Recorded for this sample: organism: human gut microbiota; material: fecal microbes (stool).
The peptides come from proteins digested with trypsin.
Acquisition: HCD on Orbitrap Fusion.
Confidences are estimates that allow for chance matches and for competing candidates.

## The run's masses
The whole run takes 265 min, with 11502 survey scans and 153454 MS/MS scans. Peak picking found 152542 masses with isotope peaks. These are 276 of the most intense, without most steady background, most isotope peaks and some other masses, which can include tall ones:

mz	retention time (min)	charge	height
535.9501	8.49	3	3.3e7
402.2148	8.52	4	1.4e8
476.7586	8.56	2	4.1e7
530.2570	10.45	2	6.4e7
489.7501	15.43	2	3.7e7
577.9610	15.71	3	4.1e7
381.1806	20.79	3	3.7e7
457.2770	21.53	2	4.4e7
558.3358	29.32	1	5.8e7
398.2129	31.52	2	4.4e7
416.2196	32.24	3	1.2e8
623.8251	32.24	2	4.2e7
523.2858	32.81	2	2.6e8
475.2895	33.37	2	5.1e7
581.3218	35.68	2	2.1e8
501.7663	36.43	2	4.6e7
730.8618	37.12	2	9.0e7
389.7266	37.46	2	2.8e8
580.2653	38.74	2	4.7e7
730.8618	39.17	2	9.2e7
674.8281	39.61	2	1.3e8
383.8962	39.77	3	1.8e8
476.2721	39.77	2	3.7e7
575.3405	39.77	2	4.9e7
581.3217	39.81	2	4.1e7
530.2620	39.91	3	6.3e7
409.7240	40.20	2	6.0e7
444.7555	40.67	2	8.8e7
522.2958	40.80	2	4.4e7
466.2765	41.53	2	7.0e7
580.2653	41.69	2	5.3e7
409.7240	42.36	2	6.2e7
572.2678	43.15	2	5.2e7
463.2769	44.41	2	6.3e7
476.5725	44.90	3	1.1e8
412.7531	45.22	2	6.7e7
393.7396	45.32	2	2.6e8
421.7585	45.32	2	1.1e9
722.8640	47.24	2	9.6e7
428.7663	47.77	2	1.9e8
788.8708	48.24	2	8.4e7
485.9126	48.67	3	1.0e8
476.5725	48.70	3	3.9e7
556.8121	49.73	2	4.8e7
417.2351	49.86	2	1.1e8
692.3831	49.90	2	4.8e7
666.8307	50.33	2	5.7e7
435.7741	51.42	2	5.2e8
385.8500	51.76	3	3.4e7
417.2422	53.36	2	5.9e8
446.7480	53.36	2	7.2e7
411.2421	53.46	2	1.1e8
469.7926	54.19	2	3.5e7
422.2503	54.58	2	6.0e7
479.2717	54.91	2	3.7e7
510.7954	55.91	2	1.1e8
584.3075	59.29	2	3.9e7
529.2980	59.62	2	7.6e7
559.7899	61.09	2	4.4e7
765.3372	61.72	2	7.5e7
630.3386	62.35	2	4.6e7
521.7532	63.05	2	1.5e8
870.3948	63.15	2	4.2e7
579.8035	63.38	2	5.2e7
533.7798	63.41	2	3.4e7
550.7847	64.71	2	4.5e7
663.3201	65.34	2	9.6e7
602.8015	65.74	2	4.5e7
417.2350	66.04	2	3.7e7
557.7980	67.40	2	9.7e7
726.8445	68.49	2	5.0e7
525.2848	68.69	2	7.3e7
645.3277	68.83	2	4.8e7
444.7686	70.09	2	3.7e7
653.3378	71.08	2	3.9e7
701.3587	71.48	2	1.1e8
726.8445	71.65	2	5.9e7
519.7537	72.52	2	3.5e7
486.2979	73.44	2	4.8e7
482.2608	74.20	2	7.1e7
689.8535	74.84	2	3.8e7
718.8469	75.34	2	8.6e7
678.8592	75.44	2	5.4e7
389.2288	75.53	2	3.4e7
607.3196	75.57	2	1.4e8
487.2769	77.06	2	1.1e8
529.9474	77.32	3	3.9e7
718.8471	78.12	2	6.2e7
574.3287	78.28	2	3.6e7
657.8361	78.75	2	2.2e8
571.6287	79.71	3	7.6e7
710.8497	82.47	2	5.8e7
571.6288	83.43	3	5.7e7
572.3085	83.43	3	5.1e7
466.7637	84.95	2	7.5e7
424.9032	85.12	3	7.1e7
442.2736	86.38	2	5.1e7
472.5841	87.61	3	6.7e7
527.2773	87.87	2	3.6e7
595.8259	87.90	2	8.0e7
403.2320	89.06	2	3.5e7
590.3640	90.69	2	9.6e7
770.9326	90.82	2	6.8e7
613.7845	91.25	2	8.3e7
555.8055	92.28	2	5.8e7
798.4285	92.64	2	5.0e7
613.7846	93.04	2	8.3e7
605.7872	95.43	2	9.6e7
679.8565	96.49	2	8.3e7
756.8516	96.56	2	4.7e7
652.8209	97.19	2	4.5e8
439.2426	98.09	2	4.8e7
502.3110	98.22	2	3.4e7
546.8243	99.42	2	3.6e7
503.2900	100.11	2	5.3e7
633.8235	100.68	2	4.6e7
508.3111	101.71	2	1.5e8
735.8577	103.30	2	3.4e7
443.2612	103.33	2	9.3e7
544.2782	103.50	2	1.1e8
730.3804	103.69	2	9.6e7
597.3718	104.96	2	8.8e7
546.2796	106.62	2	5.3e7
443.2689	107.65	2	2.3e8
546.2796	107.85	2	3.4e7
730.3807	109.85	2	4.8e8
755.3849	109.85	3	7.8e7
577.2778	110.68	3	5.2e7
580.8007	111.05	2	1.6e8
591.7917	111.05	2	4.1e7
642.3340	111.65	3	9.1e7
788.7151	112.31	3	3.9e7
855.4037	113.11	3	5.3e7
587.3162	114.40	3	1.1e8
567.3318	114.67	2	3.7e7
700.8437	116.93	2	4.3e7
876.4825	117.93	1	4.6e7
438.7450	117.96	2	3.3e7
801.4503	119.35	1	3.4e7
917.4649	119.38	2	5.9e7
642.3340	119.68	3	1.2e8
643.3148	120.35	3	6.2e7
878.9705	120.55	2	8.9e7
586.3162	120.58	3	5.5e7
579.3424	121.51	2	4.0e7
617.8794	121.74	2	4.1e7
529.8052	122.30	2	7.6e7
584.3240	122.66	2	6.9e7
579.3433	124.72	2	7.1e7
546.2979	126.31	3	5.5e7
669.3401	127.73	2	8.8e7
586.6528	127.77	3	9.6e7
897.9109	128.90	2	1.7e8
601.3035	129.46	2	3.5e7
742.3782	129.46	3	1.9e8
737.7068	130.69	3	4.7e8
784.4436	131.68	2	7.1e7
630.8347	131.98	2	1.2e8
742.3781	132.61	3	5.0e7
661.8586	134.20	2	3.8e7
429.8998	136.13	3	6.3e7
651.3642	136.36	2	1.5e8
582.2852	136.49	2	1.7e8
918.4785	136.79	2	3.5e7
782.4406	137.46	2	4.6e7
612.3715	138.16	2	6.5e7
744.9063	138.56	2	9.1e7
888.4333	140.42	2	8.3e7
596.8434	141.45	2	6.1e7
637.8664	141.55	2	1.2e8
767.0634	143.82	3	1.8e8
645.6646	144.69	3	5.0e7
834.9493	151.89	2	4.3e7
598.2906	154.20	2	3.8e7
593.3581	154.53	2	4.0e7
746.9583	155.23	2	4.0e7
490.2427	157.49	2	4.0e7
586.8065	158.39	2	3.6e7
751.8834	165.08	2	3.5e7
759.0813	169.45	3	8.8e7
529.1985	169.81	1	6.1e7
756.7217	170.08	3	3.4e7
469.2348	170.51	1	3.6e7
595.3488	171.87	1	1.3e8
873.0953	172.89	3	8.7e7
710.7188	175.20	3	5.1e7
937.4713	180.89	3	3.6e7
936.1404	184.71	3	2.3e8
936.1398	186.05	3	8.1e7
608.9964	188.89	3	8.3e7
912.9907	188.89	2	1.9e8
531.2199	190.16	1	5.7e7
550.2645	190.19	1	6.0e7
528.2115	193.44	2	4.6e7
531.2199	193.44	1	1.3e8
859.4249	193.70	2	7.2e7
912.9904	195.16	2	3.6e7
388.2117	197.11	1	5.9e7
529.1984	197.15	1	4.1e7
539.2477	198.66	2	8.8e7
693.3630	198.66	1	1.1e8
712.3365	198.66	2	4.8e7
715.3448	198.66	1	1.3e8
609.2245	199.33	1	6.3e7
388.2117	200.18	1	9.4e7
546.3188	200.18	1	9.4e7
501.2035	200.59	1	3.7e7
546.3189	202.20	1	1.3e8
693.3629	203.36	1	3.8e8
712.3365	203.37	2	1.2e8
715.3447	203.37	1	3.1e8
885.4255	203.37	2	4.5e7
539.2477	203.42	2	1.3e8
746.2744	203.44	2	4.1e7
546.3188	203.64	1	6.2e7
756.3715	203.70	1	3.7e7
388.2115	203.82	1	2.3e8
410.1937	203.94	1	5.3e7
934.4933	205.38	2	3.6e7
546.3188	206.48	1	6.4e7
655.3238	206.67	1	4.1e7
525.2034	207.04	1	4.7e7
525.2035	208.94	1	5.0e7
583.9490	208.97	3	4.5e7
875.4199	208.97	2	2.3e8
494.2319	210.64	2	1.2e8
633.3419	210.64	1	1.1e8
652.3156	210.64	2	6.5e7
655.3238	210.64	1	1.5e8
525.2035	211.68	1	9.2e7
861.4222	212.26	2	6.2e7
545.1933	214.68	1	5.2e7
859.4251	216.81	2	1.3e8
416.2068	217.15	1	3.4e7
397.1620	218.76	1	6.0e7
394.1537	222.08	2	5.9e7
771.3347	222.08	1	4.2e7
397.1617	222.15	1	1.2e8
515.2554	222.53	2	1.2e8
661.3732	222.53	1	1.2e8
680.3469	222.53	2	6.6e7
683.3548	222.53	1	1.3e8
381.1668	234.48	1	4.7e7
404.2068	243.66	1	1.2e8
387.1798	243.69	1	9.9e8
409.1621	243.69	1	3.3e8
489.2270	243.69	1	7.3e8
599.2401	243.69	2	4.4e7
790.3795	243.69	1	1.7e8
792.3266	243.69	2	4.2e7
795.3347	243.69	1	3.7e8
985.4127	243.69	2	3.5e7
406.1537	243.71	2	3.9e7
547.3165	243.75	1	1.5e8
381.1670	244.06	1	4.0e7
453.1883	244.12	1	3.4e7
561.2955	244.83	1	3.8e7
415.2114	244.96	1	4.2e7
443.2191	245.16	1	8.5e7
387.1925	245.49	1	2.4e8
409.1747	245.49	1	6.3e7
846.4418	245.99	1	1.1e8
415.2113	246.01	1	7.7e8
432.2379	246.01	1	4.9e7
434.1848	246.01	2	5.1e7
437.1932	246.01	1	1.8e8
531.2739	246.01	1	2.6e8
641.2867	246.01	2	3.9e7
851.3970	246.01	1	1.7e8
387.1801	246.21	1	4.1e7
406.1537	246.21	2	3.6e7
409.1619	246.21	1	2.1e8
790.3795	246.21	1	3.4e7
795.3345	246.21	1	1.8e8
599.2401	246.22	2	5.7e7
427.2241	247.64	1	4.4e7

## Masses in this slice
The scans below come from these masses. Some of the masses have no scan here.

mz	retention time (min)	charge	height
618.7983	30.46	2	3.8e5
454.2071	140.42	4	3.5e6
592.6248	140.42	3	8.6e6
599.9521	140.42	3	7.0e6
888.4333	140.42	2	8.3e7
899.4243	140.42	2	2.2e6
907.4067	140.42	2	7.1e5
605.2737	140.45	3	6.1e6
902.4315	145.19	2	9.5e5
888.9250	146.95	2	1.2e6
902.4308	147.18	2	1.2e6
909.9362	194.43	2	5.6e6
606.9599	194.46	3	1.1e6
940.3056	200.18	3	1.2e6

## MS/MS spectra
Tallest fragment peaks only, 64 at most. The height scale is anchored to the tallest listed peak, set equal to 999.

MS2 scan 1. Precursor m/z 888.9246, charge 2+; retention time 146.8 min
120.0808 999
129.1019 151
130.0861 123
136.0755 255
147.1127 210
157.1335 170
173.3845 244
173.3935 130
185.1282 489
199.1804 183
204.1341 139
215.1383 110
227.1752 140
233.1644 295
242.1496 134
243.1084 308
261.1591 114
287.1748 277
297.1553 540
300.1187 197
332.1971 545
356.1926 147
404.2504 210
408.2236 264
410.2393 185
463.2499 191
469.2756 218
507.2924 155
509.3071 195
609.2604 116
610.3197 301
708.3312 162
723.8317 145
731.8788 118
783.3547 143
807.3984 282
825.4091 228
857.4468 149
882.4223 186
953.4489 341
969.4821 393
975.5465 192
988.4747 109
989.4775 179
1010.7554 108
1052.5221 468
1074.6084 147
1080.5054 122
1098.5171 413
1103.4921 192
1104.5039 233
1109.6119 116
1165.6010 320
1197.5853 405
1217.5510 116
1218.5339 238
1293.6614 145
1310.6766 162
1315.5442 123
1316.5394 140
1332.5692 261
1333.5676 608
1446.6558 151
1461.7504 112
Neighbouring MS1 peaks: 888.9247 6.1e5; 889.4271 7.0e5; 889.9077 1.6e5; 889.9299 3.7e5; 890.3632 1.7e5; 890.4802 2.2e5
Proposed peptides:
1) LAFLNN(deam)DYSQFGTGTK	0.65
2) LAFLN(deam)NDYSQFGTGTK	0.30
These differ only in where the modification sits.
Fragments explained for the first candidate:
imm(F)	120.0808
y1-H2O	129.1019
y1-NH3	130.0861
imm(Y)	136.0755
y1	147.1127
a2	157.1335
b2	185.1282
y3-H2O	287.1748
b3	332.1971
y5	463.2499
y6	610.3197
y8-H2O	807.3984
y8	825.4091
y9	988.4747
y10	1103.4921
y10 isotope	1104.5039
y11	1218.5339
y12-NH3	1315.5442
y12-NH3 isotope	1316.5394
y12	1332.5692

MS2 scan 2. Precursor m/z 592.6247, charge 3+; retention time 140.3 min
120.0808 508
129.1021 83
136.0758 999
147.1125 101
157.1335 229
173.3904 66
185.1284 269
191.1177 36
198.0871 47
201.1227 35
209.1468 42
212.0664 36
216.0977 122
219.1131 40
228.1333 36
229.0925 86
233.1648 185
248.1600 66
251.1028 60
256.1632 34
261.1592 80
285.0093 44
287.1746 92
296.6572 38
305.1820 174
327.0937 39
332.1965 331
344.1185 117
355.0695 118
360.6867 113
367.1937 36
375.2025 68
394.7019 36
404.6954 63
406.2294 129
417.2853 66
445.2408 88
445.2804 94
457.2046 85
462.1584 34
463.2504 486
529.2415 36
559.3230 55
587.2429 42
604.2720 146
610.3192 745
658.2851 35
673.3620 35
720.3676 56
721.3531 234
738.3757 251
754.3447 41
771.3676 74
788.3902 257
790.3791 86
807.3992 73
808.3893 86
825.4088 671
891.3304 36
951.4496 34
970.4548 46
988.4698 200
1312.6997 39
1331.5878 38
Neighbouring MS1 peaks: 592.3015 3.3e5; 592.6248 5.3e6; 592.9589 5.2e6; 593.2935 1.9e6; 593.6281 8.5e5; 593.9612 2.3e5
Proposed peptides:
1) LAFLNNDYSQFGTGTK	0.99
Peaks accounted for:
imm(F)	120.0808
y1-H2O	129.1021
imm(Y)	136.0758
y1	147.1125
a2	157.1335
b2	185.1284
internal AF-CO	191.1177
internal SQ-H2O	198.0871
internal SQ	216.0977
internal AF	219.1131
internal LN	228.1333
internal NN	229.0925
internal FL-CO	233.1648
y2	248.1600
internal YS	251.1028
internal FL	261.1592
y3-H2O	287.1746
y6-H2O++	296.6572
y3	305.1820
b3	332.1965
internal NND	344.1185
y7-H2O++	360.6867
internal FLN	375.2025
y8-NH3++	404.6954
y4	406.2294
a4	417.2853
y5-H2O	445.2408
b4	445.2804
internal LNND	457.2046
y5	463.2504
b5	559.3230
y6	610.3192
b6	673.3620
y7-H2O	720.3676
y7-NH3	721.3531
y7	738.3757
b7-NH3	771.3676
b7	788.3902
y8-H2O	807.3992
y8-NH3	808.3893
y8	825.4088
b8	951.4496
y9-H2O	970.4548
y9	988.4698
y12	1331.5878

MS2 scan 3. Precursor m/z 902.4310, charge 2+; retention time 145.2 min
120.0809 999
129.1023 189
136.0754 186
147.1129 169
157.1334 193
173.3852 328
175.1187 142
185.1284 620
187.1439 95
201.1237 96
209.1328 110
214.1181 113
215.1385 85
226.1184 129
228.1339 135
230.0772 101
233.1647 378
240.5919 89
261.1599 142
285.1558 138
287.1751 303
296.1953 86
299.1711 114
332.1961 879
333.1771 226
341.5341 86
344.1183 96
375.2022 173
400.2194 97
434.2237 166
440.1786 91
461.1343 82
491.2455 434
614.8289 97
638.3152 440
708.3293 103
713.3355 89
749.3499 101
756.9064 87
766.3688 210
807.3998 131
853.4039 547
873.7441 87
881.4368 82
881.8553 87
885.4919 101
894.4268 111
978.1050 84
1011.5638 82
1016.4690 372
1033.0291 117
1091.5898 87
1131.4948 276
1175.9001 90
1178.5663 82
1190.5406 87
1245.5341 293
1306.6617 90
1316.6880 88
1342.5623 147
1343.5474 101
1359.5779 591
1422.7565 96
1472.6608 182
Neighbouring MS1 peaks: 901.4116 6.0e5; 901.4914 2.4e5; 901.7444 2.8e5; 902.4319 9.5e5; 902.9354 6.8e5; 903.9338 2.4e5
Relative to scan 2, the neutral mass is about 28.00 Da heavier. The peaks in common include scan 2's b2, b3 and y1. Shifted by that mass: that scan's y3 to 333.1771, y4 to 434.2237, y5 to 491.2455, y6 to 638.3152, y7 to 766.3688.
Proposed peptides:
1) LAFLNNDYSQFGTGT(fo)K	0.85
Peaks accounted for:
imm(F)	120.0809
y1-H2O	129.1023
imm(Y)	136.0754
y1	147.1129
a2	157.1334
b2	185.1284
internal LN	228.1339
internal ND	230.0772
internal FL-CO	233.1647
internal FL	261.1599
b3	332.1961
y3	333.1771
internal NND	344.1183
internal FLN	375.2022
y4	434.2237
y5	491.2455
y6	638.3152
y7-NH3	749.3499
y7	766.3688
y8	853.4039
y9	1016.4690
y10	1131.4948
y11	1245.5341
y12-NH3	1342.5623
y12	1359.5779
y13	1472.6608

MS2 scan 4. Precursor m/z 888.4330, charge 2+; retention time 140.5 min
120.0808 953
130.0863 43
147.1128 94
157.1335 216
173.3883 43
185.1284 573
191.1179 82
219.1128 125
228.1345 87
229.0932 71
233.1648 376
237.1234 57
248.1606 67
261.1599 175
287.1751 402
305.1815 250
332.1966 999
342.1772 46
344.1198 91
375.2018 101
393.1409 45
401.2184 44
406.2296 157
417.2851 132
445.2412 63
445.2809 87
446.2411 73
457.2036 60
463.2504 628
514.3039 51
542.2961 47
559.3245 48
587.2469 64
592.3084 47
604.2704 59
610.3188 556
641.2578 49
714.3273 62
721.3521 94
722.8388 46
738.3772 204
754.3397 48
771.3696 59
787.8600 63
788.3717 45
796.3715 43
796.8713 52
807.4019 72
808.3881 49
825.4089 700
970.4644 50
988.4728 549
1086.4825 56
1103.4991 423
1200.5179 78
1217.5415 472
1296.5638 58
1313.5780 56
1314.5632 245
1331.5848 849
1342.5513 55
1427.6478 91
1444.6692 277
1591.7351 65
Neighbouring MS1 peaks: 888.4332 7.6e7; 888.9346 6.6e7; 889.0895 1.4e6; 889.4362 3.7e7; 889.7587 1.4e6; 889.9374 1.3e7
Same neutral mass as scan 2, in a different charge state and at about the same time. Shared peaks include that scan's y3, y4, y5, y6, y7, y8, y9 and y12.
Proposed peptides:
1) LAFLNNDYSQFGTGTK	0.99
Peaks accounted for:
imm(F)	120.0808
y1-NH3	130.0863
y1	147.1128
a2	157.1335
b2	185.1284
internal AF-CO	191.1179
internal AF	219.1128
internal LN	228.1345
internal NN	229.0932
internal FL-CO	233.1648
y2	248.1606
internal FL	261.1599
y3	305.1815
b3	332.1966
internal LNN	342.1772
internal NND	344.1198
internal FLN	375.2018
internal NDY	393.1409
y4	406.2296
a4	417.2851
y5-H2O	445.2412
b4	445.2809
internal AFLN	446.2411
internal LNND	457.2036
y5	463.2504
b5-NH3	542.2961
b5	559.3245
y6-H2O	592.3084
y6	610.3188
y13-NH3++	714.3273
y7-NH3	721.3521
y13++	722.8388
y7	738.3772
b7-NH3	771.3696
y14-NH3++	787.8600
y14++	796.3715
y14++ isotope	796.8713
y8-H2O	807.4019
y8-NH3	808.3881
y8	825.4089
y9-H2O	970.4644
y9	988.4728
y10-NH3	1086.4825
y10	1103.4991
y11-NH3	1200.5179
y11	1217.5415
y12-H2O	1313.5780
y12-NH3	1314.5632
y12	1331.5848
y13-NH3	1427.6478
y13	1444.6692
y14	1591.7351

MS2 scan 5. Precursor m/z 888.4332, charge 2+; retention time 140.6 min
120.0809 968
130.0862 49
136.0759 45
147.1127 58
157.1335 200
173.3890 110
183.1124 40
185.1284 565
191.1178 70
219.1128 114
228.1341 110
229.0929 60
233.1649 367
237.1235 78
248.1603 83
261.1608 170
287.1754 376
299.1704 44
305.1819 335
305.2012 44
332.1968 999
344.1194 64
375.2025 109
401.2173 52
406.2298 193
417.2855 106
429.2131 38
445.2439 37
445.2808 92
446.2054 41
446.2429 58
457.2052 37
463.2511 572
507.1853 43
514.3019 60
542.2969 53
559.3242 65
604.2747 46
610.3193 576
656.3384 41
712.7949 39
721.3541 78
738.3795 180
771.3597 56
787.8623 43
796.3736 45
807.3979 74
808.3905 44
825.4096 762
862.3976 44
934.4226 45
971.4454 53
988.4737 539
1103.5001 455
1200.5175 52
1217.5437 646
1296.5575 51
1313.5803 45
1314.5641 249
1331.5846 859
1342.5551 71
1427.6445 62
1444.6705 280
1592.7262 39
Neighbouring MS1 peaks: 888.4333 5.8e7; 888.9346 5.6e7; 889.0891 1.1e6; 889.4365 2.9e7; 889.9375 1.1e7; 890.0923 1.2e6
The same precursor as scan 4 and at about the same time. Recurring here: scan 4's y7, y8, y9, y10, y11, y12, y13 and y14++.
Proposed peptides:
1) LAFLNNDYSQFGTGTK	0.99
Peaks accounted for:
imm(F)	120.0809
y1-NH3	130.0862
imm(Y)	136.0759
y1	147.1127
a2	157.1335
b2	185.1284
internal AF-CO	191.1178
internal AF	219.1128
internal LN	228.1341
internal NN	229.0929
internal FL-CO	233.1649
y2	248.1603
internal FL	261.1608
y3	305.1819
b3	332.1968
internal NND	344.1194
internal FLN	375.2025
y4	406.2298
a4	417.2855
y5-H2O	445.2439
b4	445.2808
internal AFLN	446.2429
internal LNND	457.2052
y5	463.2511
internal NNDY	507.1853
b5-NH3	542.2969
b5	559.3242
y6	610.3193
b6-NH3	656.3384
y7-NH3	721.3541
y7	738.3795
b7-NH3	771.3597
y14-NH3++	787.8623
y14++	796.3736
y8-H2O	807.3979
y8-NH3	808.3905
y8	825.4096
b8-NH3	934.4226
y9-NH3	971.4454
y9	988.4737
y10	1103.5001
y11-NH3	1200.5175
y11	1217.5437
y12-H2O	1313.5803
y12-NH3	1314.5641
y12	1331.5846
y13-NH3	1427.6445
y13	1444.6705

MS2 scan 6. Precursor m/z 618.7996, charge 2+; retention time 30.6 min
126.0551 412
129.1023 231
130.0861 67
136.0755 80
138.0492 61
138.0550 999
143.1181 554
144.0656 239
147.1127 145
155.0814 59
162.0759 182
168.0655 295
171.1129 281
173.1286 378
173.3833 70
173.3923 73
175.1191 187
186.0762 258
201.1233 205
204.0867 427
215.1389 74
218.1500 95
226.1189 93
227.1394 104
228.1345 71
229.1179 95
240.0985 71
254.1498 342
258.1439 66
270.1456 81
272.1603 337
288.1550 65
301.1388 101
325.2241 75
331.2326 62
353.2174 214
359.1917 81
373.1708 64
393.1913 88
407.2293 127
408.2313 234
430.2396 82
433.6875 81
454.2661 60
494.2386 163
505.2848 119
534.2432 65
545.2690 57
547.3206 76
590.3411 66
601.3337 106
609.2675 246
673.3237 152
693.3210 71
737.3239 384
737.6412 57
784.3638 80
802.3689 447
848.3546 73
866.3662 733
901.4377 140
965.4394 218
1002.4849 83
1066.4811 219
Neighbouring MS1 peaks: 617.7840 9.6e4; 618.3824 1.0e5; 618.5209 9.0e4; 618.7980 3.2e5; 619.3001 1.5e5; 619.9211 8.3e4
Proposed peptides:
1) GITVEQDTAM(ox)R	0.99
Peaks accounted for:
a2	143.1181
b2	171.1129
y1	175.1191
b3-H2O	254.1498
b3	272.1603
b4-H2O	353.2174
y3	393.1913
y4-CH4SO	430.2396
y7++	433.6875
y4	494.2386
y5-CH4SO	545.2690
y5	609.2675
y6-CH4SO	673.3237
y6	737.3239
y7-CH4SO	802.3689
y7-H2O	848.3546
y7	866.3662
y8-CH4SO	901.4377
y8	965.4394
y9-CH4SO	1002.4849
y9	1066.4811

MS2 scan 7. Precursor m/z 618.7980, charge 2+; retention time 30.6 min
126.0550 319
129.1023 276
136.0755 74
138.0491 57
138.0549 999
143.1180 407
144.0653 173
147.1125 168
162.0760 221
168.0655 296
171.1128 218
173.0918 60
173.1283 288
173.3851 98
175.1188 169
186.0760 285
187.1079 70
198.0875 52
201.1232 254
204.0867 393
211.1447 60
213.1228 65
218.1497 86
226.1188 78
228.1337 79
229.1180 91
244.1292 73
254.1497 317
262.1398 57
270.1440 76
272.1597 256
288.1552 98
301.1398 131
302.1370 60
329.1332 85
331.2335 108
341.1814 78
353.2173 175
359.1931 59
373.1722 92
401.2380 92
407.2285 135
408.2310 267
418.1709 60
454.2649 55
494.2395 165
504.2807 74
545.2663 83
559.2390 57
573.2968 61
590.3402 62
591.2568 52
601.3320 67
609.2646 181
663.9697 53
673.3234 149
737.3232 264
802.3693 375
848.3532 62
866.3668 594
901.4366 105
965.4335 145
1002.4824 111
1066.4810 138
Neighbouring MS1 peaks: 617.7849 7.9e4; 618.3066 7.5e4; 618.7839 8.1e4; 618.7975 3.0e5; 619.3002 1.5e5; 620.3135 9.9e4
Same precursor as scan 6 and at about the same time. Shared peaks include that scan's b3, y1, y4, y5, y6, y7, y8 and y9.
Proposed peptides:
1) GITVEQDTAM(ox)R	0.99
Peaks accounted for:
a2	143.1180
b2	171.1128
y1	175.1188
b3-H2O	254.1497
b3	272.1597
b4-H2O	353.2173
y4	494.2395
y5-CH4SO	545.2663
y5-H2O	591.2568
y5	609.2646
y6-CH4SO	673.3234
y6	737.3232
y7-CH4SO	802.3693
y7-H2O	848.3532
y7	866.3668
y8-CH4SO	901.4366
y8	965.4335
y9-CH4SO	1002.4824
y9	1066.4810

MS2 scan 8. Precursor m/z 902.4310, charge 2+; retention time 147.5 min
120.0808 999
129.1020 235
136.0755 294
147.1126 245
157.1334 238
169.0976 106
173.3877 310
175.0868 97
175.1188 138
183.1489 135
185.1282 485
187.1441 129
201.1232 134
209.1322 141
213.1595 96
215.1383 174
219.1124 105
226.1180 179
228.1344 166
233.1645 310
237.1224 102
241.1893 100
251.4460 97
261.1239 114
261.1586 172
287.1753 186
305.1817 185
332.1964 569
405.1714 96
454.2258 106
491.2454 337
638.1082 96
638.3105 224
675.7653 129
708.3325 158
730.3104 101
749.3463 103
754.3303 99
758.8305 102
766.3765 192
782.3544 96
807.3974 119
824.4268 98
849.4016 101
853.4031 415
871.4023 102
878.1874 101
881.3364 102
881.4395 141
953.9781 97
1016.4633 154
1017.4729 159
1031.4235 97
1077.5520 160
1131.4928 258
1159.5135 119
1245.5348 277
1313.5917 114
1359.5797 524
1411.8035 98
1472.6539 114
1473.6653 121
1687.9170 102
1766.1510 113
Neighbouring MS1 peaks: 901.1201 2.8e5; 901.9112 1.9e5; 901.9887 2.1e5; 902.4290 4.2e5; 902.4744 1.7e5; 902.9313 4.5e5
The same precursor as scan 3, but 2 min later. A modification may sit on another residue here, which would move the fragments between the two sites. Recurring here: that scan's y6, y7, y8, y9, y10, y11, y12 and y13.
Proposed peptides:
1) LAFLNNDYSQFGT(fo)GTK	0.85
Peaks accounted for:
imm(F)	120.0808
y1-H2O	129.1020
imm(Y)	136.0755
y1	147.1126
a2	157.1334
b2	185.1282
internal AF	219.1124
internal LN	228.1344
internal FL-CO	233.1645
internal FL	261.1586
y3	305.1817
b3	332.1964
y5	491.2454
y6	638.3105
y7-NH3	749.3463
y7	766.3765
y8	853.4031
y9	1016.4633
y9 isotope	1017.4729
y10	1131.4928
y11	1245.5348
y12	1359.5797
y13	1472.6539
y13 isotope	1473.6653

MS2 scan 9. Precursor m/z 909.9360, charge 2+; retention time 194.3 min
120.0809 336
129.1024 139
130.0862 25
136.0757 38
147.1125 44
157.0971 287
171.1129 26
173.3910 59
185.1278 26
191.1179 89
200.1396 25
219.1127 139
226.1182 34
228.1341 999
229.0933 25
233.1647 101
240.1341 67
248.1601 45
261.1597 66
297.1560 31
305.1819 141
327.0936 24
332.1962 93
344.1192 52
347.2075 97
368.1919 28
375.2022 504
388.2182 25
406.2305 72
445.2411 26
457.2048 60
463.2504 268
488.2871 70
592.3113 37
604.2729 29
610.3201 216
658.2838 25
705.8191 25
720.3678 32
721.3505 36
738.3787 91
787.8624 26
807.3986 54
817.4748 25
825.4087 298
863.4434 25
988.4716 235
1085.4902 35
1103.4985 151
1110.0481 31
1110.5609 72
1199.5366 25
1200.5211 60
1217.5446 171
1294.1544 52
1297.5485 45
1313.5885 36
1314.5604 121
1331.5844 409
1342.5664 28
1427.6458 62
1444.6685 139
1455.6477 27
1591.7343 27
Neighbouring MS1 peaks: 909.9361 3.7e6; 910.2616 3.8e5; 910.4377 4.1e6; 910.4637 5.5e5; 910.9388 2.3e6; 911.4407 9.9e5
Against scan 2, the neutral mass is about 43.01 Da heavier. Shared peaks include scan 2's y3, y4, y5, y6, y7, y8, y9 and y12. Shifted by that mass: that scan's b2 to 228.1341, b3 to 375.2022, b4 to 488.2871.
Proposed peptides:
1) (carb)-LAFLNNDYSQFGTGTK	0.85
Peaks accounted for:
imm(F)	120.0809
a1	129.1024
y1-NH3	130.0862
imm(Y)	136.0757
y1	147.1125
b1	157.0971
internal AF-CO	191.1179
a2	200.1396
internal AF	219.1127
b2	228.1341
internal NN	229.0933
internal FL-CO	233.1647
y2	248.1601
internal FL	261.1597
y3	305.1819
internal AFL	332.1962
internal NND	344.1192
a3	347.2075
b3	375.2022
y4-H2O	388.2182
y4	406.2305
y5-H2O	445.2411
internal LNND	457.2048
y5	463.2504
b4	488.2871
y6-H2O	592.3113
y6	610.3201
y7-H2O	720.3678
y7-NH3	721.3505
y7	738.3787
y14-NH3++	787.8624
y8-H2O	807.3986
y8	825.4087
y9	988.4716
y10-H2O	1085.4902
y10	1103.4985
y11-H2O	1199.5366
y11-NH3	1200.5211
y11	1217.5446
y12-NH3	1314.5604
y12	1331.5844
y13-NH3	1427.6458
y13	1444.6685
y14	1591.7343

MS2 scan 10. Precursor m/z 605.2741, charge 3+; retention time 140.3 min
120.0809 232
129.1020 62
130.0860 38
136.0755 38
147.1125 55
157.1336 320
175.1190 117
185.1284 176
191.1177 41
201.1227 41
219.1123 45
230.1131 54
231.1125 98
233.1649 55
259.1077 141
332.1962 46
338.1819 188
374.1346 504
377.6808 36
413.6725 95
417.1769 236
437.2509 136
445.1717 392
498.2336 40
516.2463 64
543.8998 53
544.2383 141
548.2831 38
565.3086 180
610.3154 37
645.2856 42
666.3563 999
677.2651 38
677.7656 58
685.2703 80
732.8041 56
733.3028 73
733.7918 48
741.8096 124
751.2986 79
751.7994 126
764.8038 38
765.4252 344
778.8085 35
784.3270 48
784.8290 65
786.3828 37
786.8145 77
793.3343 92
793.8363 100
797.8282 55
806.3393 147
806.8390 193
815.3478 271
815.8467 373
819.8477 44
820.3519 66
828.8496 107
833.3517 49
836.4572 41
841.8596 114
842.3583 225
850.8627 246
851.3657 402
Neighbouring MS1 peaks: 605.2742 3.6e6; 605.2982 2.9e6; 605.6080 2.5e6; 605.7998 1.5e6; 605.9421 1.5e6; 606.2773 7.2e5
Proposed peptides:
1) LAFLNNDYSQFGTGTK + a calcium ion in place of two protons (+37.947 Da) (site open)	0.40
Peaks accounted for:
imm(F)	120.0809
y1-H2O	129.1020
y1-NH3	130.0860
imm(Y)	136.0755
y1	147.1125
a2	157.1336
b2	185.1284
b3	332.1962
y14+++	543.8998
y6	610.3154
y12++	685.2703
y13-H2O++	732.8041
y13-NH3++	733.3028
y13++	741.8096
y14-H2O++	806.3393
y14-NH3++	806.8390
y14++	815.3478
y14++ isotope	815.8467
y15-H2O++	841.8596
y15-NH3++	842.3583
y15++	850.8627
y15++ isotope	851.3657

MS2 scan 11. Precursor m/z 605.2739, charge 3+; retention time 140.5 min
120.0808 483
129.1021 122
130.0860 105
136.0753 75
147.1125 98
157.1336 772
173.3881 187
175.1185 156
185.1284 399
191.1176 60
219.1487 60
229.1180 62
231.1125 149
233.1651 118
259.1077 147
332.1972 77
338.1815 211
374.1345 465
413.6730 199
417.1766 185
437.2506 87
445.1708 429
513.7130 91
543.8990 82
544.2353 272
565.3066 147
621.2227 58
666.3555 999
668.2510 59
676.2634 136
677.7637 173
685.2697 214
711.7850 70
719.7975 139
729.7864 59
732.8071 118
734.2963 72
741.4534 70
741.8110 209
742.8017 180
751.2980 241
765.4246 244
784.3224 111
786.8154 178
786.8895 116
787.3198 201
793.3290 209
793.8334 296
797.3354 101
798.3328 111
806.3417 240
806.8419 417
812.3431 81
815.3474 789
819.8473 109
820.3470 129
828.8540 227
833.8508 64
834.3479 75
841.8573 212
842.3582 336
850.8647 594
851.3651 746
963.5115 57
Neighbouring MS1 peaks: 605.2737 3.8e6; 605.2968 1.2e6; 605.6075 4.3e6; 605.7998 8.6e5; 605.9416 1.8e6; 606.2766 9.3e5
Proposed peptides:
1) LAFLNNDYSQFGTGTK and a calcium ion in place of two protons (+37.947 Da), position not fixed by the fragments	0.35
Peaks accounted for:
imm(F)	120.0808
y1-H2O	129.1021
y1-NH3	130.0860
imm(Y)	136.0753
y1	147.1125
a2	157.1336
b2	185.1284
b3	332.1972
y14+++	543.8990
y12-H2O++	676.2634
y12++	685.2697
y13-H2O++	732.8071
y13++	741.8110
y14-H2O++	806.3417
y14-H2O++ isotope	806.8419
y14++	815.3474
y15-H2O++	841.8573
y15-NH3++	842.3582
y15++	850.8647
y15++ isotope	851.3651

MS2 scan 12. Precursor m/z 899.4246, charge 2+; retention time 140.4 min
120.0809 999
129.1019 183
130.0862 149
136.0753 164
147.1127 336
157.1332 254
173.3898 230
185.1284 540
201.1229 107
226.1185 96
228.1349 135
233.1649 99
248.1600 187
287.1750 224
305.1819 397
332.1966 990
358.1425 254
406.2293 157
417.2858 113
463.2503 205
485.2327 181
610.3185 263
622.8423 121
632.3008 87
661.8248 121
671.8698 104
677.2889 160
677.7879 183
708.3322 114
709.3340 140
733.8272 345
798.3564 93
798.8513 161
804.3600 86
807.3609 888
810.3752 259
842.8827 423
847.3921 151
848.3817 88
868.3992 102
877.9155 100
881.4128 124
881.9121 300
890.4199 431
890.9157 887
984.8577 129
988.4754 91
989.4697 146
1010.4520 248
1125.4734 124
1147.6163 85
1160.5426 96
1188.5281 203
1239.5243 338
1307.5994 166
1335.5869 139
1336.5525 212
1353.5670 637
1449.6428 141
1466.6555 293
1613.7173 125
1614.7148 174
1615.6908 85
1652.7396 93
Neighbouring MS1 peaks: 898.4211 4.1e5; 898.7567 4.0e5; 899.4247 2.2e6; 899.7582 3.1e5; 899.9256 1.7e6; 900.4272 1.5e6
Relative to scan 2, this peptide measures about 21.98 Da heavier. The peaks in common include that scan's b3, y1, y2, y3, y4, y5, y6 and y9. Shifted by that mass: that scan's b7 to 810.3752, y12 to 1353.5670.
Proposed peptides:
1) LAFLNNDYSQFGTGTK, carrying a sodium ion in place of a proton (+21.982 Da) at an undetermined site	0.90
Peaks accounted for:
imm(F)	120.0809
y1-H2O	129.1019
y1-NH3	130.0862
imm(Y)	136.0753
y1	147.1127
a2	157.1332
b2	185.1284
internal LN	228.1349
y2	248.1600
y3	305.1819
b3	332.1966
y4	406.2293
y5	463.2503
y6	610.3185
y12++	677.2889
y12++ isotope	677.7879
y13++	733.8272
y14-H2O++	798.3564
y14-NH3++	798.8513
y14++	807.3609
b7	810.3752
y15++	842.8827
prec-H2O++	890.4199
prec-NH3++	890.9157
y9	988.4754
y10	1125.4734
b10	1188.5281
y11	1239.5243
a11	1307.5994
b11	1335.5869
y12-NH3	1336.5525
y12	1353.5670
y13	1466.6555
y14	1613.7173
y14 isotope	1614.7148

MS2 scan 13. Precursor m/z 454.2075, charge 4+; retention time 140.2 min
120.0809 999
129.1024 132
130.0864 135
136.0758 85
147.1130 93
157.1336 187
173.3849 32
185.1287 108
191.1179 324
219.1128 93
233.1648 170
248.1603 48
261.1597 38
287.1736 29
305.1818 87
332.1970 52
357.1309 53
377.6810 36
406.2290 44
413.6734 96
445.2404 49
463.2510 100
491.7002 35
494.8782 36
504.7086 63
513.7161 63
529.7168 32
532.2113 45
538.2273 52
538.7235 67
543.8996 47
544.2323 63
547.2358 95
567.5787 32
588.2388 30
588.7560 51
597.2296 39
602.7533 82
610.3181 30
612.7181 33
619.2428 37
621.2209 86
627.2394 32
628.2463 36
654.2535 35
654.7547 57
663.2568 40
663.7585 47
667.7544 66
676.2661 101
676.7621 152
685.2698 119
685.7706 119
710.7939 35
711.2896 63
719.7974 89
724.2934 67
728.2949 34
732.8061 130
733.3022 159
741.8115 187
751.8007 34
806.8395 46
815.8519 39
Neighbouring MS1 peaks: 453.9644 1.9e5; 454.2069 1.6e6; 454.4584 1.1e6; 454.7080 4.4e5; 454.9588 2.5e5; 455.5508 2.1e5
Against scan 2, the neutral mass is about 37.95 Da heavier. Recurring here: scan 2's b2, b3, y1, y2, y3, y4, y5 and y6.
Proposed peptides:
1) LAFLNNDYSQFGTGTK + a calcium ion in place of two protons (+37.947 Da) (site open)	0.90
Peaks accounted for:
imm(F)	120.0809
y1-H2O	129.1024
y1-NH3	130.0864
imm(Y)	136.0758
y1	147.1130
a2	157.1336
b2	185.1287
internal AF-CO	191.1179
internal AF	219.1128
internal FL-CO	233.1648
y2	248.1603
internal FL	261.1597
y3-H2O	287.1736
y3	305.1818
b3	332.1970
y4	406.2290
y5-H2O	445.2404
y5	463.2510
y6	610.3181
y11-H2O++	619.2428
y11++	628.2463
y12-H2O++	676.2661
y12-NH3++	676.7621
y12++	685.2698
y12++ isotope	685.7706
y13-H2O++	732.8061
y13-NH3++	733.3022
y13++	741.8115
y14-NH3++	806.8395

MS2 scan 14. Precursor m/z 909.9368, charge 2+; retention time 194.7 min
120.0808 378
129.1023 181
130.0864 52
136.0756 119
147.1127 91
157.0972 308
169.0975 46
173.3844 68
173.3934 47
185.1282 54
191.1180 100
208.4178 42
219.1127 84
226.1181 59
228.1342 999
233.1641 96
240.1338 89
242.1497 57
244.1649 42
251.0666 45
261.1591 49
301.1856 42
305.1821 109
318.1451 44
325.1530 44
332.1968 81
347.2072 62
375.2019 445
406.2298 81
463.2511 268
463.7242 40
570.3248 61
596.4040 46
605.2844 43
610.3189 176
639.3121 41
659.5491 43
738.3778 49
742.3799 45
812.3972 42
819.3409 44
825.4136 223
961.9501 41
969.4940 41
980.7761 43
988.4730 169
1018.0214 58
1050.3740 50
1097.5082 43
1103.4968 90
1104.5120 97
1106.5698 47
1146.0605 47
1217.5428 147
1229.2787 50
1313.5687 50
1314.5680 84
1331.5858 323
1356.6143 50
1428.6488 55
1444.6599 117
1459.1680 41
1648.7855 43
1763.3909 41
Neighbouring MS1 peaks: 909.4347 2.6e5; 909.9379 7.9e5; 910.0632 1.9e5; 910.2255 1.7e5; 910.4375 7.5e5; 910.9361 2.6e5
Same precursor as scan 9 and at about the same time. Shared peaks include that scan's y6, y7, y8, y9, y10, y11, y12 and y13.
Proposed peptides:
1) (carb)-LAFLNNDYSQFGTGTK	0.90
Peaks accounted for:
imm(F)	120.0808
a1	129.1023
y1-NH3	130.0864
imm(Y)	136.0756
y1	147.1127
b1	157.0972
internal AF-CO	191.1180
internal AF	219.1127
b2	228.1342
internal FL-CO	233.1641
internal FL	261.1591
y3	305.1821
internal AFL	332.1968
a3	347.2072
b3	375.2019
y4	406.2298
y5	463.2511
y6	610.3189
y7	738.3778
y8	825.4136
y9	988.4730
y10	1103.4968
y11	1217.5428
y12-H2O	1313.5687
y12-NH3	1314.5680
y12	1331.5858
b11	1356.6143
y13	1444.6599

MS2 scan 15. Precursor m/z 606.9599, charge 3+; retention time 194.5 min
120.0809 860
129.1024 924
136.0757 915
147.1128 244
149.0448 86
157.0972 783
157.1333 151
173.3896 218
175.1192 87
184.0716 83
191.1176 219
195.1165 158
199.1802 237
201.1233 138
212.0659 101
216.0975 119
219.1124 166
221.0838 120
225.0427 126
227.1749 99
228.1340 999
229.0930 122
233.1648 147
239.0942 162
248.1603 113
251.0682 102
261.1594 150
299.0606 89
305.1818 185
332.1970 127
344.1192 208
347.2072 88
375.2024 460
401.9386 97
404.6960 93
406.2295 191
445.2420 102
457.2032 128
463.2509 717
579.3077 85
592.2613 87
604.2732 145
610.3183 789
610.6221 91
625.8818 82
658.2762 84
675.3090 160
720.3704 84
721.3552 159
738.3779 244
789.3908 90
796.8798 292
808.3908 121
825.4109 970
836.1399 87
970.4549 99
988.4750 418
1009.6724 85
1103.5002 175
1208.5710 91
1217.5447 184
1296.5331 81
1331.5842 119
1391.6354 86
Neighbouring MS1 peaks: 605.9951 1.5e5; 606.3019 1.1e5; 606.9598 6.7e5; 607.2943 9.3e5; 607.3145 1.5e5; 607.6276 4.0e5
Same neutral mass as scan 9, in a different charge state and at about the same time. Recurring here: that scan's y5, y6, y7, y8, y9, y10, y11 and y12.
Proposed peptides:
1) (carb)-LAFLNNDYSQFGTGTK	0.90
Peaks accounted for:
imm(F)	120.0809
a1	129.1024
imm(Y)	136.0757
y1	147.1128
b1	157.0972
internal AF-CO	191.1176
internal SQ	216.0975
internal AF	219.1124
b2	228.1340
internal NN	229.0930
internal FL-CO	233.1648
y2	248.1603
internal FL	261.1594
y3	305.1818
internal AFL	332.1970
internal NND	344.1192
a3	347.2072
b3	375.2024
y8-NH3++	404.6960
y4	406.2295
y5-H2O	445.2420
internal LNND	457.2032
y5	463.2509
y6	610.3183
y7-H2O	720.3704
y7-NH3	721.3552
y7	738.3779
y8-NH3	808.3908
y8	825.4109
y9-H2O	970.4549
y9	988.4750
y10	1103.5002
y11	1217.5447
y12	1331.5842

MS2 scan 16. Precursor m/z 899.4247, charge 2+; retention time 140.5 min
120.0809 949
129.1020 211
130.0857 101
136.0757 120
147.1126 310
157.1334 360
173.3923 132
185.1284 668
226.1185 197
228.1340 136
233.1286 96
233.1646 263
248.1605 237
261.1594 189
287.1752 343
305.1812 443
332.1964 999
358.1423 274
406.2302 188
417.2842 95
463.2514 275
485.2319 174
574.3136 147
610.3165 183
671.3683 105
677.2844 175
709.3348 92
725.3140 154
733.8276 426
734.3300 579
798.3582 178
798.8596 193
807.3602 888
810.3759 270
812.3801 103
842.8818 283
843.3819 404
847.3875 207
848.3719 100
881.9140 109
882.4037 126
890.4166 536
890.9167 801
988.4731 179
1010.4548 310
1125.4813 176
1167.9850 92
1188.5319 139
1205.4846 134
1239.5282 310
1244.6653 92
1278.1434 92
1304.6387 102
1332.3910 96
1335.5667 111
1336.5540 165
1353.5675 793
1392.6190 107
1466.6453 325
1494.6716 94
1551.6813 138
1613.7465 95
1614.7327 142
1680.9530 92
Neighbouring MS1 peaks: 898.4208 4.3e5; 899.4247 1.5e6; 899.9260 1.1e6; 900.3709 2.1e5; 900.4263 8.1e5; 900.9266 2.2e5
The same precursor as scan 12 and at about the same time. Shared peaks include scan 12's y10, y11, y12, y12++, y13, y13++, y14++ and y15++.
Proposed peptides:
1) LAFLNNDYSQFGTGTK with a sodium ion in place of a proton (+21.982 Da); the site is not settled	0.90
Peaks accounted for:
imm(F)	120.0809
y1-H2O	129.1020
y1-NH3	130.0857
imm(Y)	136.0757
y1	147.1126
a2	157.1334
b2	185.1284
internal LN	228.1340
internal FL-CO	233.1646
y2	248.1605
internal FL	261.1594
y3	305.1812
b3	332.1964
y4	406.2302
y5	463.2514
y6	610.3165
y12++	677.2844
y13-NH3++	725.3140
y13++	733.8276
y13++ isotope	734.3300
y14-H2O++	798.3582
y14-H2O++ isotope	798.8596
y14++	807.3602
b7	810.3759
y15++	842.8818
y15++ isotope	843.3819
prec-H2O++	890.4166
prec-NH3++	890.9167
y9	988.4731
y10	1125.4813
b10	1188.5319
y11	1239.5282
y12-H2O	1335.5667
y12	1353.5675
b12	1392.6190
y13	1466.6453

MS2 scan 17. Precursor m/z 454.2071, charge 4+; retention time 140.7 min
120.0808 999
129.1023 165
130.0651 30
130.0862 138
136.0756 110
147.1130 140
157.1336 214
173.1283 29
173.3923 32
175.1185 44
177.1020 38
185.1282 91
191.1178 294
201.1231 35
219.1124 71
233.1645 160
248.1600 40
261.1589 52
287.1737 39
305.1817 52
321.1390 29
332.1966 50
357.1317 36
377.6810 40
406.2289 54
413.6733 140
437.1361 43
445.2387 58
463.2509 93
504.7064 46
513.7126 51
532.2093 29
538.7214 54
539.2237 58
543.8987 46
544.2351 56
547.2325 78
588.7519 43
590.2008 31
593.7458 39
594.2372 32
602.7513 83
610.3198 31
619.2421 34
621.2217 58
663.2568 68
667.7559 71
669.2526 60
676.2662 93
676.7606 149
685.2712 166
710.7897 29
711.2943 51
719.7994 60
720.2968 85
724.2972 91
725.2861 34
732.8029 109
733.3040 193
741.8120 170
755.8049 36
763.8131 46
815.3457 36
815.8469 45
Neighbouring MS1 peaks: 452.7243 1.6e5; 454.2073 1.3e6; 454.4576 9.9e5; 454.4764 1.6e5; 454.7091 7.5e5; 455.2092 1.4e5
The same precursor as scan 13 and at about the same time. The peaks in common include that scan's y1, y2, y3, y4, y5, y6, y12++ and y13++.
Proposed peptides:
1) LAFLNNDYSQFGTGTK and a calcium ion in place of two protons (+37.947 Da), position not fixed by the fragments	0.90
Peaks accounted for:
imm(F)	120.0808
y1-H2O	129.1023
y1-NH3	130.0862
imm(Y)	136.0756
y1	147.1130
a2	157.1336
b2	185.1282
internal AF-CO	191.1178
internal AF	219.1124
internal FL-CO	233.1645
y2	248.1600
internal FL	261.1589
y3-H2O	287.1737
y3	305.1817
b3	332.1966
y4	406.2289
y5-H2O	445.2387
y5	463.2509
y6	610.3198
y11-H2O++	619.2421
y12-H2O++	676.2662
y12-NH3++	676.7606
y12++	685.2712
y13-H2O++	732.8029
y13-NH3++	733.3040
y13++	741.8120
y14++	815.3457
y14++ isotope	815.8469

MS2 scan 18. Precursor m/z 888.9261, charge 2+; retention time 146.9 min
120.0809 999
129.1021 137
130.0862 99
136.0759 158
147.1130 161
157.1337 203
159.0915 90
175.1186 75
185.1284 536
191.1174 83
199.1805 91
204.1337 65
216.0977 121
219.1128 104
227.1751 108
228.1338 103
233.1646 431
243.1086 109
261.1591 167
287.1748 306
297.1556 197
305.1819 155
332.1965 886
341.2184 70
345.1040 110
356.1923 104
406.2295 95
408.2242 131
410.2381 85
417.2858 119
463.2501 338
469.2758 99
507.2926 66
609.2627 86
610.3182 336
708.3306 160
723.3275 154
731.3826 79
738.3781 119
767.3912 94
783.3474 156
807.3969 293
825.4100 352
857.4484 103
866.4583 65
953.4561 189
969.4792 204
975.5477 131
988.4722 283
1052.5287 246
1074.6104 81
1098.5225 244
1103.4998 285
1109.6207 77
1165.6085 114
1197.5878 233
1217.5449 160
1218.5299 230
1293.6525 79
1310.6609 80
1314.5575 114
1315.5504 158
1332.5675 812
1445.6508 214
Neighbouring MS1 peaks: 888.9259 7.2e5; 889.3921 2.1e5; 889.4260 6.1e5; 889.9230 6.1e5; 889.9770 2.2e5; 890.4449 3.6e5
Compared with scan 2, the neutral mass is about 0.99 Da heavier. The peaks in common include that scan's y1, y3, y4, y5, y6, y7, y8 and y9. Moved by the same mass: scan 2's y12 to 1332.5675.
Proposed peptides:
1) LAFLNN(deam)DYSQFGTGTK	0.50
2) LAFLN(deam)NDYSQFGTGTK	0.45
These differ only in where the modification sits.
Fragments explained for the first candidate:
imm(F)	120.0809
y1-H2O	129.1021
y1-NH3	130.0862
imm(Y)	136.0759
y1	147.1130
a2	157.1337
b2	185.1284
internal AF-CO	191.1174
internal SQ	216.0977
internal AF	219.1128
internal LN	228.1338
internal FL-CO	233.1646
internal FL	261.1591
y3-H2O	287.1748
y3	305.1819
b3	332.1965
internal NN(deam)D	345.1040
y4	406.2295
y5	463.2501
y6	610.3182
y13++	723.3275
y7	738.3781
y8-H2O	807.3969
y8	825.4100
y9	988.4722
y10	1103.4998
y11	1218.5299
y12-H2O	1314.5575
y12-NH3	1315.5504
y12	1332.5675
y13	1445.6508

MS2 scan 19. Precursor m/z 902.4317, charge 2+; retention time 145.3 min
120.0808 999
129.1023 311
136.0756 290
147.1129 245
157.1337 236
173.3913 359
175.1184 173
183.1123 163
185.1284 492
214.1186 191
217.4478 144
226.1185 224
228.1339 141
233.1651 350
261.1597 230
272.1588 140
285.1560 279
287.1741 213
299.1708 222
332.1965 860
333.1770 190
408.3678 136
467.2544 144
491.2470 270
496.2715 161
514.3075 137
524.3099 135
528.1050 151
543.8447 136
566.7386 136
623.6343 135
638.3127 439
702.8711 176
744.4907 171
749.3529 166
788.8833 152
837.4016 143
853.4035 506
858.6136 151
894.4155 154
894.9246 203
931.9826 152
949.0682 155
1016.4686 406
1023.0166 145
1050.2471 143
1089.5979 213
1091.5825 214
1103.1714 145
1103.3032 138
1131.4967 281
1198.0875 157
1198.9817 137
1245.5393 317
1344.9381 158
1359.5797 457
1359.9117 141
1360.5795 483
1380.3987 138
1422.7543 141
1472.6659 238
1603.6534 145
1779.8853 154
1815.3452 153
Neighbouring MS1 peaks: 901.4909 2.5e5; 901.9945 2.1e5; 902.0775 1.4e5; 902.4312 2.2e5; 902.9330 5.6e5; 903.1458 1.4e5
Same precursor as scan 3 and at about the same time. Recurring here: that scan's y5, y6, y8, y9, y10, y11, y12 and y13.
Proposed peptides:
1) LAFLNNDYSQFGTGT(fo)K	0.85
Peaks accounted for:
imm(F)	120.0808
y1-H2O	129.1023
imm(Y)	136.0756
y1	147.1129
a2	157.1337
b2	185.1284
internal LN	228.1339
internal FL-CO	233.1651
internal FL	261.1597
b3	332.1965
y3	333.1770
y5	491.2470
y6	638.3127
y7-NH3	749.3529
y8	853.4035
y9	1016.4686
y10	1131.4967
y11	1245.5393
y12	1359.5797
y12 isotope	1360.5795
y13	1472.6659

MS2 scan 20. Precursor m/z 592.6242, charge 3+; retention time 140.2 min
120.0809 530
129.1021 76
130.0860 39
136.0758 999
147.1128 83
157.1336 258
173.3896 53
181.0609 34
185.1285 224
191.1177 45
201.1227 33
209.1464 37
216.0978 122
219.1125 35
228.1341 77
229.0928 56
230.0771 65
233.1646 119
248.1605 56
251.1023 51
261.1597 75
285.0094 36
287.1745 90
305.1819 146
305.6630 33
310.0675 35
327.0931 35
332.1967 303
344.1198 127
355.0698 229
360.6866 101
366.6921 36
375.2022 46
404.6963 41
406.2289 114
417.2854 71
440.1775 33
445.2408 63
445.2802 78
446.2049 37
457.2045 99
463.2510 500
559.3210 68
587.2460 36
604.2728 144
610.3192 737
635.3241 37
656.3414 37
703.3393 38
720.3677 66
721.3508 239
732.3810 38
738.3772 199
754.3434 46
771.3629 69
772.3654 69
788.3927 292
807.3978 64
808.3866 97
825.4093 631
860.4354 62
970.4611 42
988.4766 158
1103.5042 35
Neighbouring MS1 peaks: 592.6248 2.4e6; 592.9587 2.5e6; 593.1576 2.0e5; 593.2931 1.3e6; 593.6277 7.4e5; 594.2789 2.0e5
Same neutral mass as scan 4, in a different charge state and at about the same time. Recurring here: scan 4's y3, y4, y5, y6, y7, y8, y9 and y10.
Proposed peptides:
1) LAFLNNDYSQFGTGTK	0.99
Peaks accounted for:
imm(F)	120.0809
y1-H2O	129.1021
y1-NH3	130.0860
imm(Y)	136.0758
y1	147.1128
a2	157.1336
b2	185.1285
internal AF-CO	191.1177
internal SQ	216.0978
internal AF	219.1125
internal LN	228.1341
internal NN	229.0928
internal ND	230.0771
internal FL-CO	233.1646
y2	248.1605
internal YS	251.1023
internal FL	261.1597
y3-H2O	287.1745
y3	305.1819
y6++	305.6630
b3	332.1967
internal NND	344.1198
y7-H2O++	360.6866
internal FLN	375.2022
y8-NH3++	404.6963
y4	406.2289
a4	417.2854
y5-H2O	445.2408
b4	445.2802
internal LNND	457.2045
y5	463.2510
b5	559.3210
y6	610.3192
b6-NH3	656.3414
y7-H2O	720.3677
y7-NH3	721.3508
y7	738.3772
b7-NH3	771.3629
b7-NH3 isotope	772.3654
b7	788.3927
y8-H2O	807.3978
y8-NH3	808.3866
y8	825.4093
y9-H2O	970.4611
y9	988.4766
y10	1103.5042

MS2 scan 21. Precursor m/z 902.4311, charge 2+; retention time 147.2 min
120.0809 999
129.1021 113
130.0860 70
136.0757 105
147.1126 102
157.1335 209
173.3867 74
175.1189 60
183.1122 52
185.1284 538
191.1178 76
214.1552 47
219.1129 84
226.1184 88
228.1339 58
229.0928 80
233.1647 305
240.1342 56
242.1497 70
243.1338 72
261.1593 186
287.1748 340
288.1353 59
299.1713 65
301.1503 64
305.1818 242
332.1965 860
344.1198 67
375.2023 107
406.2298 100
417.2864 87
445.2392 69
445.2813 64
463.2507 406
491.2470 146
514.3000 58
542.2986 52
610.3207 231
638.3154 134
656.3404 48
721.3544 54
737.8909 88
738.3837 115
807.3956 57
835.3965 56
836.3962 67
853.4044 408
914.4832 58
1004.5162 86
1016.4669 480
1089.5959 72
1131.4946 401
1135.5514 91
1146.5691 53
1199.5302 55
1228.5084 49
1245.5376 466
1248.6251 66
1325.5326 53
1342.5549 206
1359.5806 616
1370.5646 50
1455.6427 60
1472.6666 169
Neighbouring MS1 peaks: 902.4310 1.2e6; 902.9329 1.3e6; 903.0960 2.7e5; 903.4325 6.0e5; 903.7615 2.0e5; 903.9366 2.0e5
Same precursor as scan 3, but 2 min later. A modification may sit on another residue here, which would move the fragments between the two sites. Recurring here: scan 3's b3, y1, y8, y9, y10, y11, y12 and y13.
Proposed peptides:
1) LAFLNNDYS(fo)QFGTGTK	0.90
Peaks accounted for:
imm(F)	120.0809
y1-H2O	129.1021
y1-NH3	130.0860
imm(Y)	136.0757
y1	147.1126
a2	157.1335
b2	185.1284
internal AF-CO	191.1178
internal AF	219.1129
internal LN	228.1339
internal NN	229.0928
internal FL-CO	233.1647
internal FL	261.1593
y3-H2O	287.1748
y3	305.1818
b3	332.1965
internal NND	344.1198
internal FLN	375.2023
y4	406.2298
a4	417.2864
y5-H2O	445.2392
b4	445.2813
y5	463.2507
b5-NH3	542.2986
y6	610.3207
b6-NH3	656.3404
y7-NH3	721.3544
y7	738.3837
y8-H2O	835.3965
y8	853.4044
y9	1016.4669
y10	1131.4946
y11-NH3	1228.5084
y11	1245.5376
y12-NH3	1342.5549
y12	1359.5806
y13-NH3	1455.6427
y13	1472.6666

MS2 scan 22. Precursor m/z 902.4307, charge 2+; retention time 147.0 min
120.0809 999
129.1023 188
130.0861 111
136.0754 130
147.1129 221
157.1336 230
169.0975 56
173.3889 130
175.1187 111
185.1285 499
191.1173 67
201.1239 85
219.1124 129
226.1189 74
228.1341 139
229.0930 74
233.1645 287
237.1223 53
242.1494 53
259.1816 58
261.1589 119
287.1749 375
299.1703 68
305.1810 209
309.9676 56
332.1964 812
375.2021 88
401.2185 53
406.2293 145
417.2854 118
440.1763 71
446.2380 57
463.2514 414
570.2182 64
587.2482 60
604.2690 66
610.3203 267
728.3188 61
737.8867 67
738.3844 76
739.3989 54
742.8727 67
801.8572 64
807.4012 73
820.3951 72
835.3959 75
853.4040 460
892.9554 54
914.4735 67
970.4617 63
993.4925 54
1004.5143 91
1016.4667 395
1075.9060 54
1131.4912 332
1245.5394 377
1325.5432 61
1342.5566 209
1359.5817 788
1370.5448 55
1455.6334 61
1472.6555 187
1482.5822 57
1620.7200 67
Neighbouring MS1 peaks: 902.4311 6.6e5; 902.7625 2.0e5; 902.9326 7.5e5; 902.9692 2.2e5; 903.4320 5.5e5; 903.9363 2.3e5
Same precursor as scan 3, but 2 min later. A modification may sit on another residue here, which would move the fragments between the two sites. Recurring here: scan 3's b3, y1, y8, y9, y10, y11, y12 and y13.
Proposed peptides:
1) LAFLNNDYS(fo)QFGTGTK	0.90
Peaks accounted for:
imm(F)	120.0809
y1-H2O	129.1023
y1-NH3	130.0861
imm(Y)	136.0754
y1	147.1129
a2	157.1336
b2	185.1285
internal AF-CO	191.1173
internal AF	219.1124
internal LN	228.1341
internal NN	229.0930
internal FL-CO	233.1645
internal FL	261.1589
y3-H2O	287.1749
y3	305.1810
b3	332.1964
internal FLN	375.2021
y4	406.2293
internal AFLN	446.2380
y5	463.2514
y6	610.3203
y13-NH3++	728.3188
y7	738.3844
y14-NH3++	801.8572
y8-H2O	835.3959
y8	853.4040
y9	1016.4667
y10	1131.4912
y11	1245.5394
y12-NH3	1342.5566
y12	1359.5817
y13-NH3	1455.6334
y13	1472.6555

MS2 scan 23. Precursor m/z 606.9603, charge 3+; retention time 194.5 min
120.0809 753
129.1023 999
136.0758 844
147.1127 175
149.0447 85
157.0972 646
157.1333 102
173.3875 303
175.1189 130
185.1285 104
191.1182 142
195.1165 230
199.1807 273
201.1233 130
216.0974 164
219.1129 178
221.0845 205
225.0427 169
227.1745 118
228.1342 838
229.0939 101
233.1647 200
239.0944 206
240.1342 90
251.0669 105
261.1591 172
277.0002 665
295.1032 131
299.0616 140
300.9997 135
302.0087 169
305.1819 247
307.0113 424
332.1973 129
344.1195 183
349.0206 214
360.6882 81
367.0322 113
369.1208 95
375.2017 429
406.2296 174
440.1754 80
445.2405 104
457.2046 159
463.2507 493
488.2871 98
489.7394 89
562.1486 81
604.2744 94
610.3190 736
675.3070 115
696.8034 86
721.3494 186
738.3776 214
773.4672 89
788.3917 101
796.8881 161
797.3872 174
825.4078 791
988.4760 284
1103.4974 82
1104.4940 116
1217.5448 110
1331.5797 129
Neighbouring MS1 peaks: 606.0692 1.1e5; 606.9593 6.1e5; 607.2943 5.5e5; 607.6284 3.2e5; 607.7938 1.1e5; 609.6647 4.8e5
The same neutral mass as scan 14, at another charge and at about the same time. Recurring here: that scan's y5, y6, y7, y8, y9, y10, y11 and y12.
Proposed peptides:
1) (carb)-LAFLNNDYSQFGTGTK	0.90
Peaks accounted for:
imm(F)	120.0809
a1	129.1023
imm(Y)	136.0758
y1	147.1127
b1	157.0972
internal AF-CO	191.1182
internal SQ	216.0974
internal AF	219.1129
b2	228.1342
internal NN	229.0939
internal FL-CO	233.1647
internal FL	261.1591
y3	305.1819
internal AFL	332.1973
internal NND	344.1195
y7-H2O++	360.6882
b3	375.2017
y4	406.2296
y5-H2O	445.2405
internal LNND	457.2046
y5	463.2507
b4	488.2871
y6	610.3190
y7-NH3	721.3494
y7	738.3776
y8	825.4078
y9	988.4760
y10	1103.4974
y11	1217.5448
y12	1331.5797

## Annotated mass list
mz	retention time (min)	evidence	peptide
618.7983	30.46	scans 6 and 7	GITVEQDTAM(ox)R
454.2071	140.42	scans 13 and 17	LAFLNNDYSQFGTGTK, carrying a calcium ion in place of two protons (+37.947 Da) at an undetermined site
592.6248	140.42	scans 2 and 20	LAFLNNDYSQFGTGTK
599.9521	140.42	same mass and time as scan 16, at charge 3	LAFLNNDYSQFGTGTK and a sodium ion in place of a proton (+21.982 Da), position not fixed by the fragments
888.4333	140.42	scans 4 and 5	LAFLNNDYSQFGTGTK
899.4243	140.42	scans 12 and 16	LAFLNNDYSQFGTGTK with a sodium ion in place of a proton (+21.982 Da); the site is not settled
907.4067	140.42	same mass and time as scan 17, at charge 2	LAFLNNDYSQFGTGTK with a calcium ion in place of two protons (+37.947 Da) (unlocalised)
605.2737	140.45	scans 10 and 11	LAFLNNDYSQFGTGTK plus a calcium ion in place of two protons (+37.947 Da), site not determined (only a guess)
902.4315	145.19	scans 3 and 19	LAFLNNDYSQFGTGT(fo)K
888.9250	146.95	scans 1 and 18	LAFLNN(deam)DYSQFGTGTK (site uncertain)
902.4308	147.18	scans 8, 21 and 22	LAFLNNDYS(fo)QFGTGTK
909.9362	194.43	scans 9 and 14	(carb)-LAFLNNDYSQFGTGTK
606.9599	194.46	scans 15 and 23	(carb)-LAFLNNDYSQFGTGTK
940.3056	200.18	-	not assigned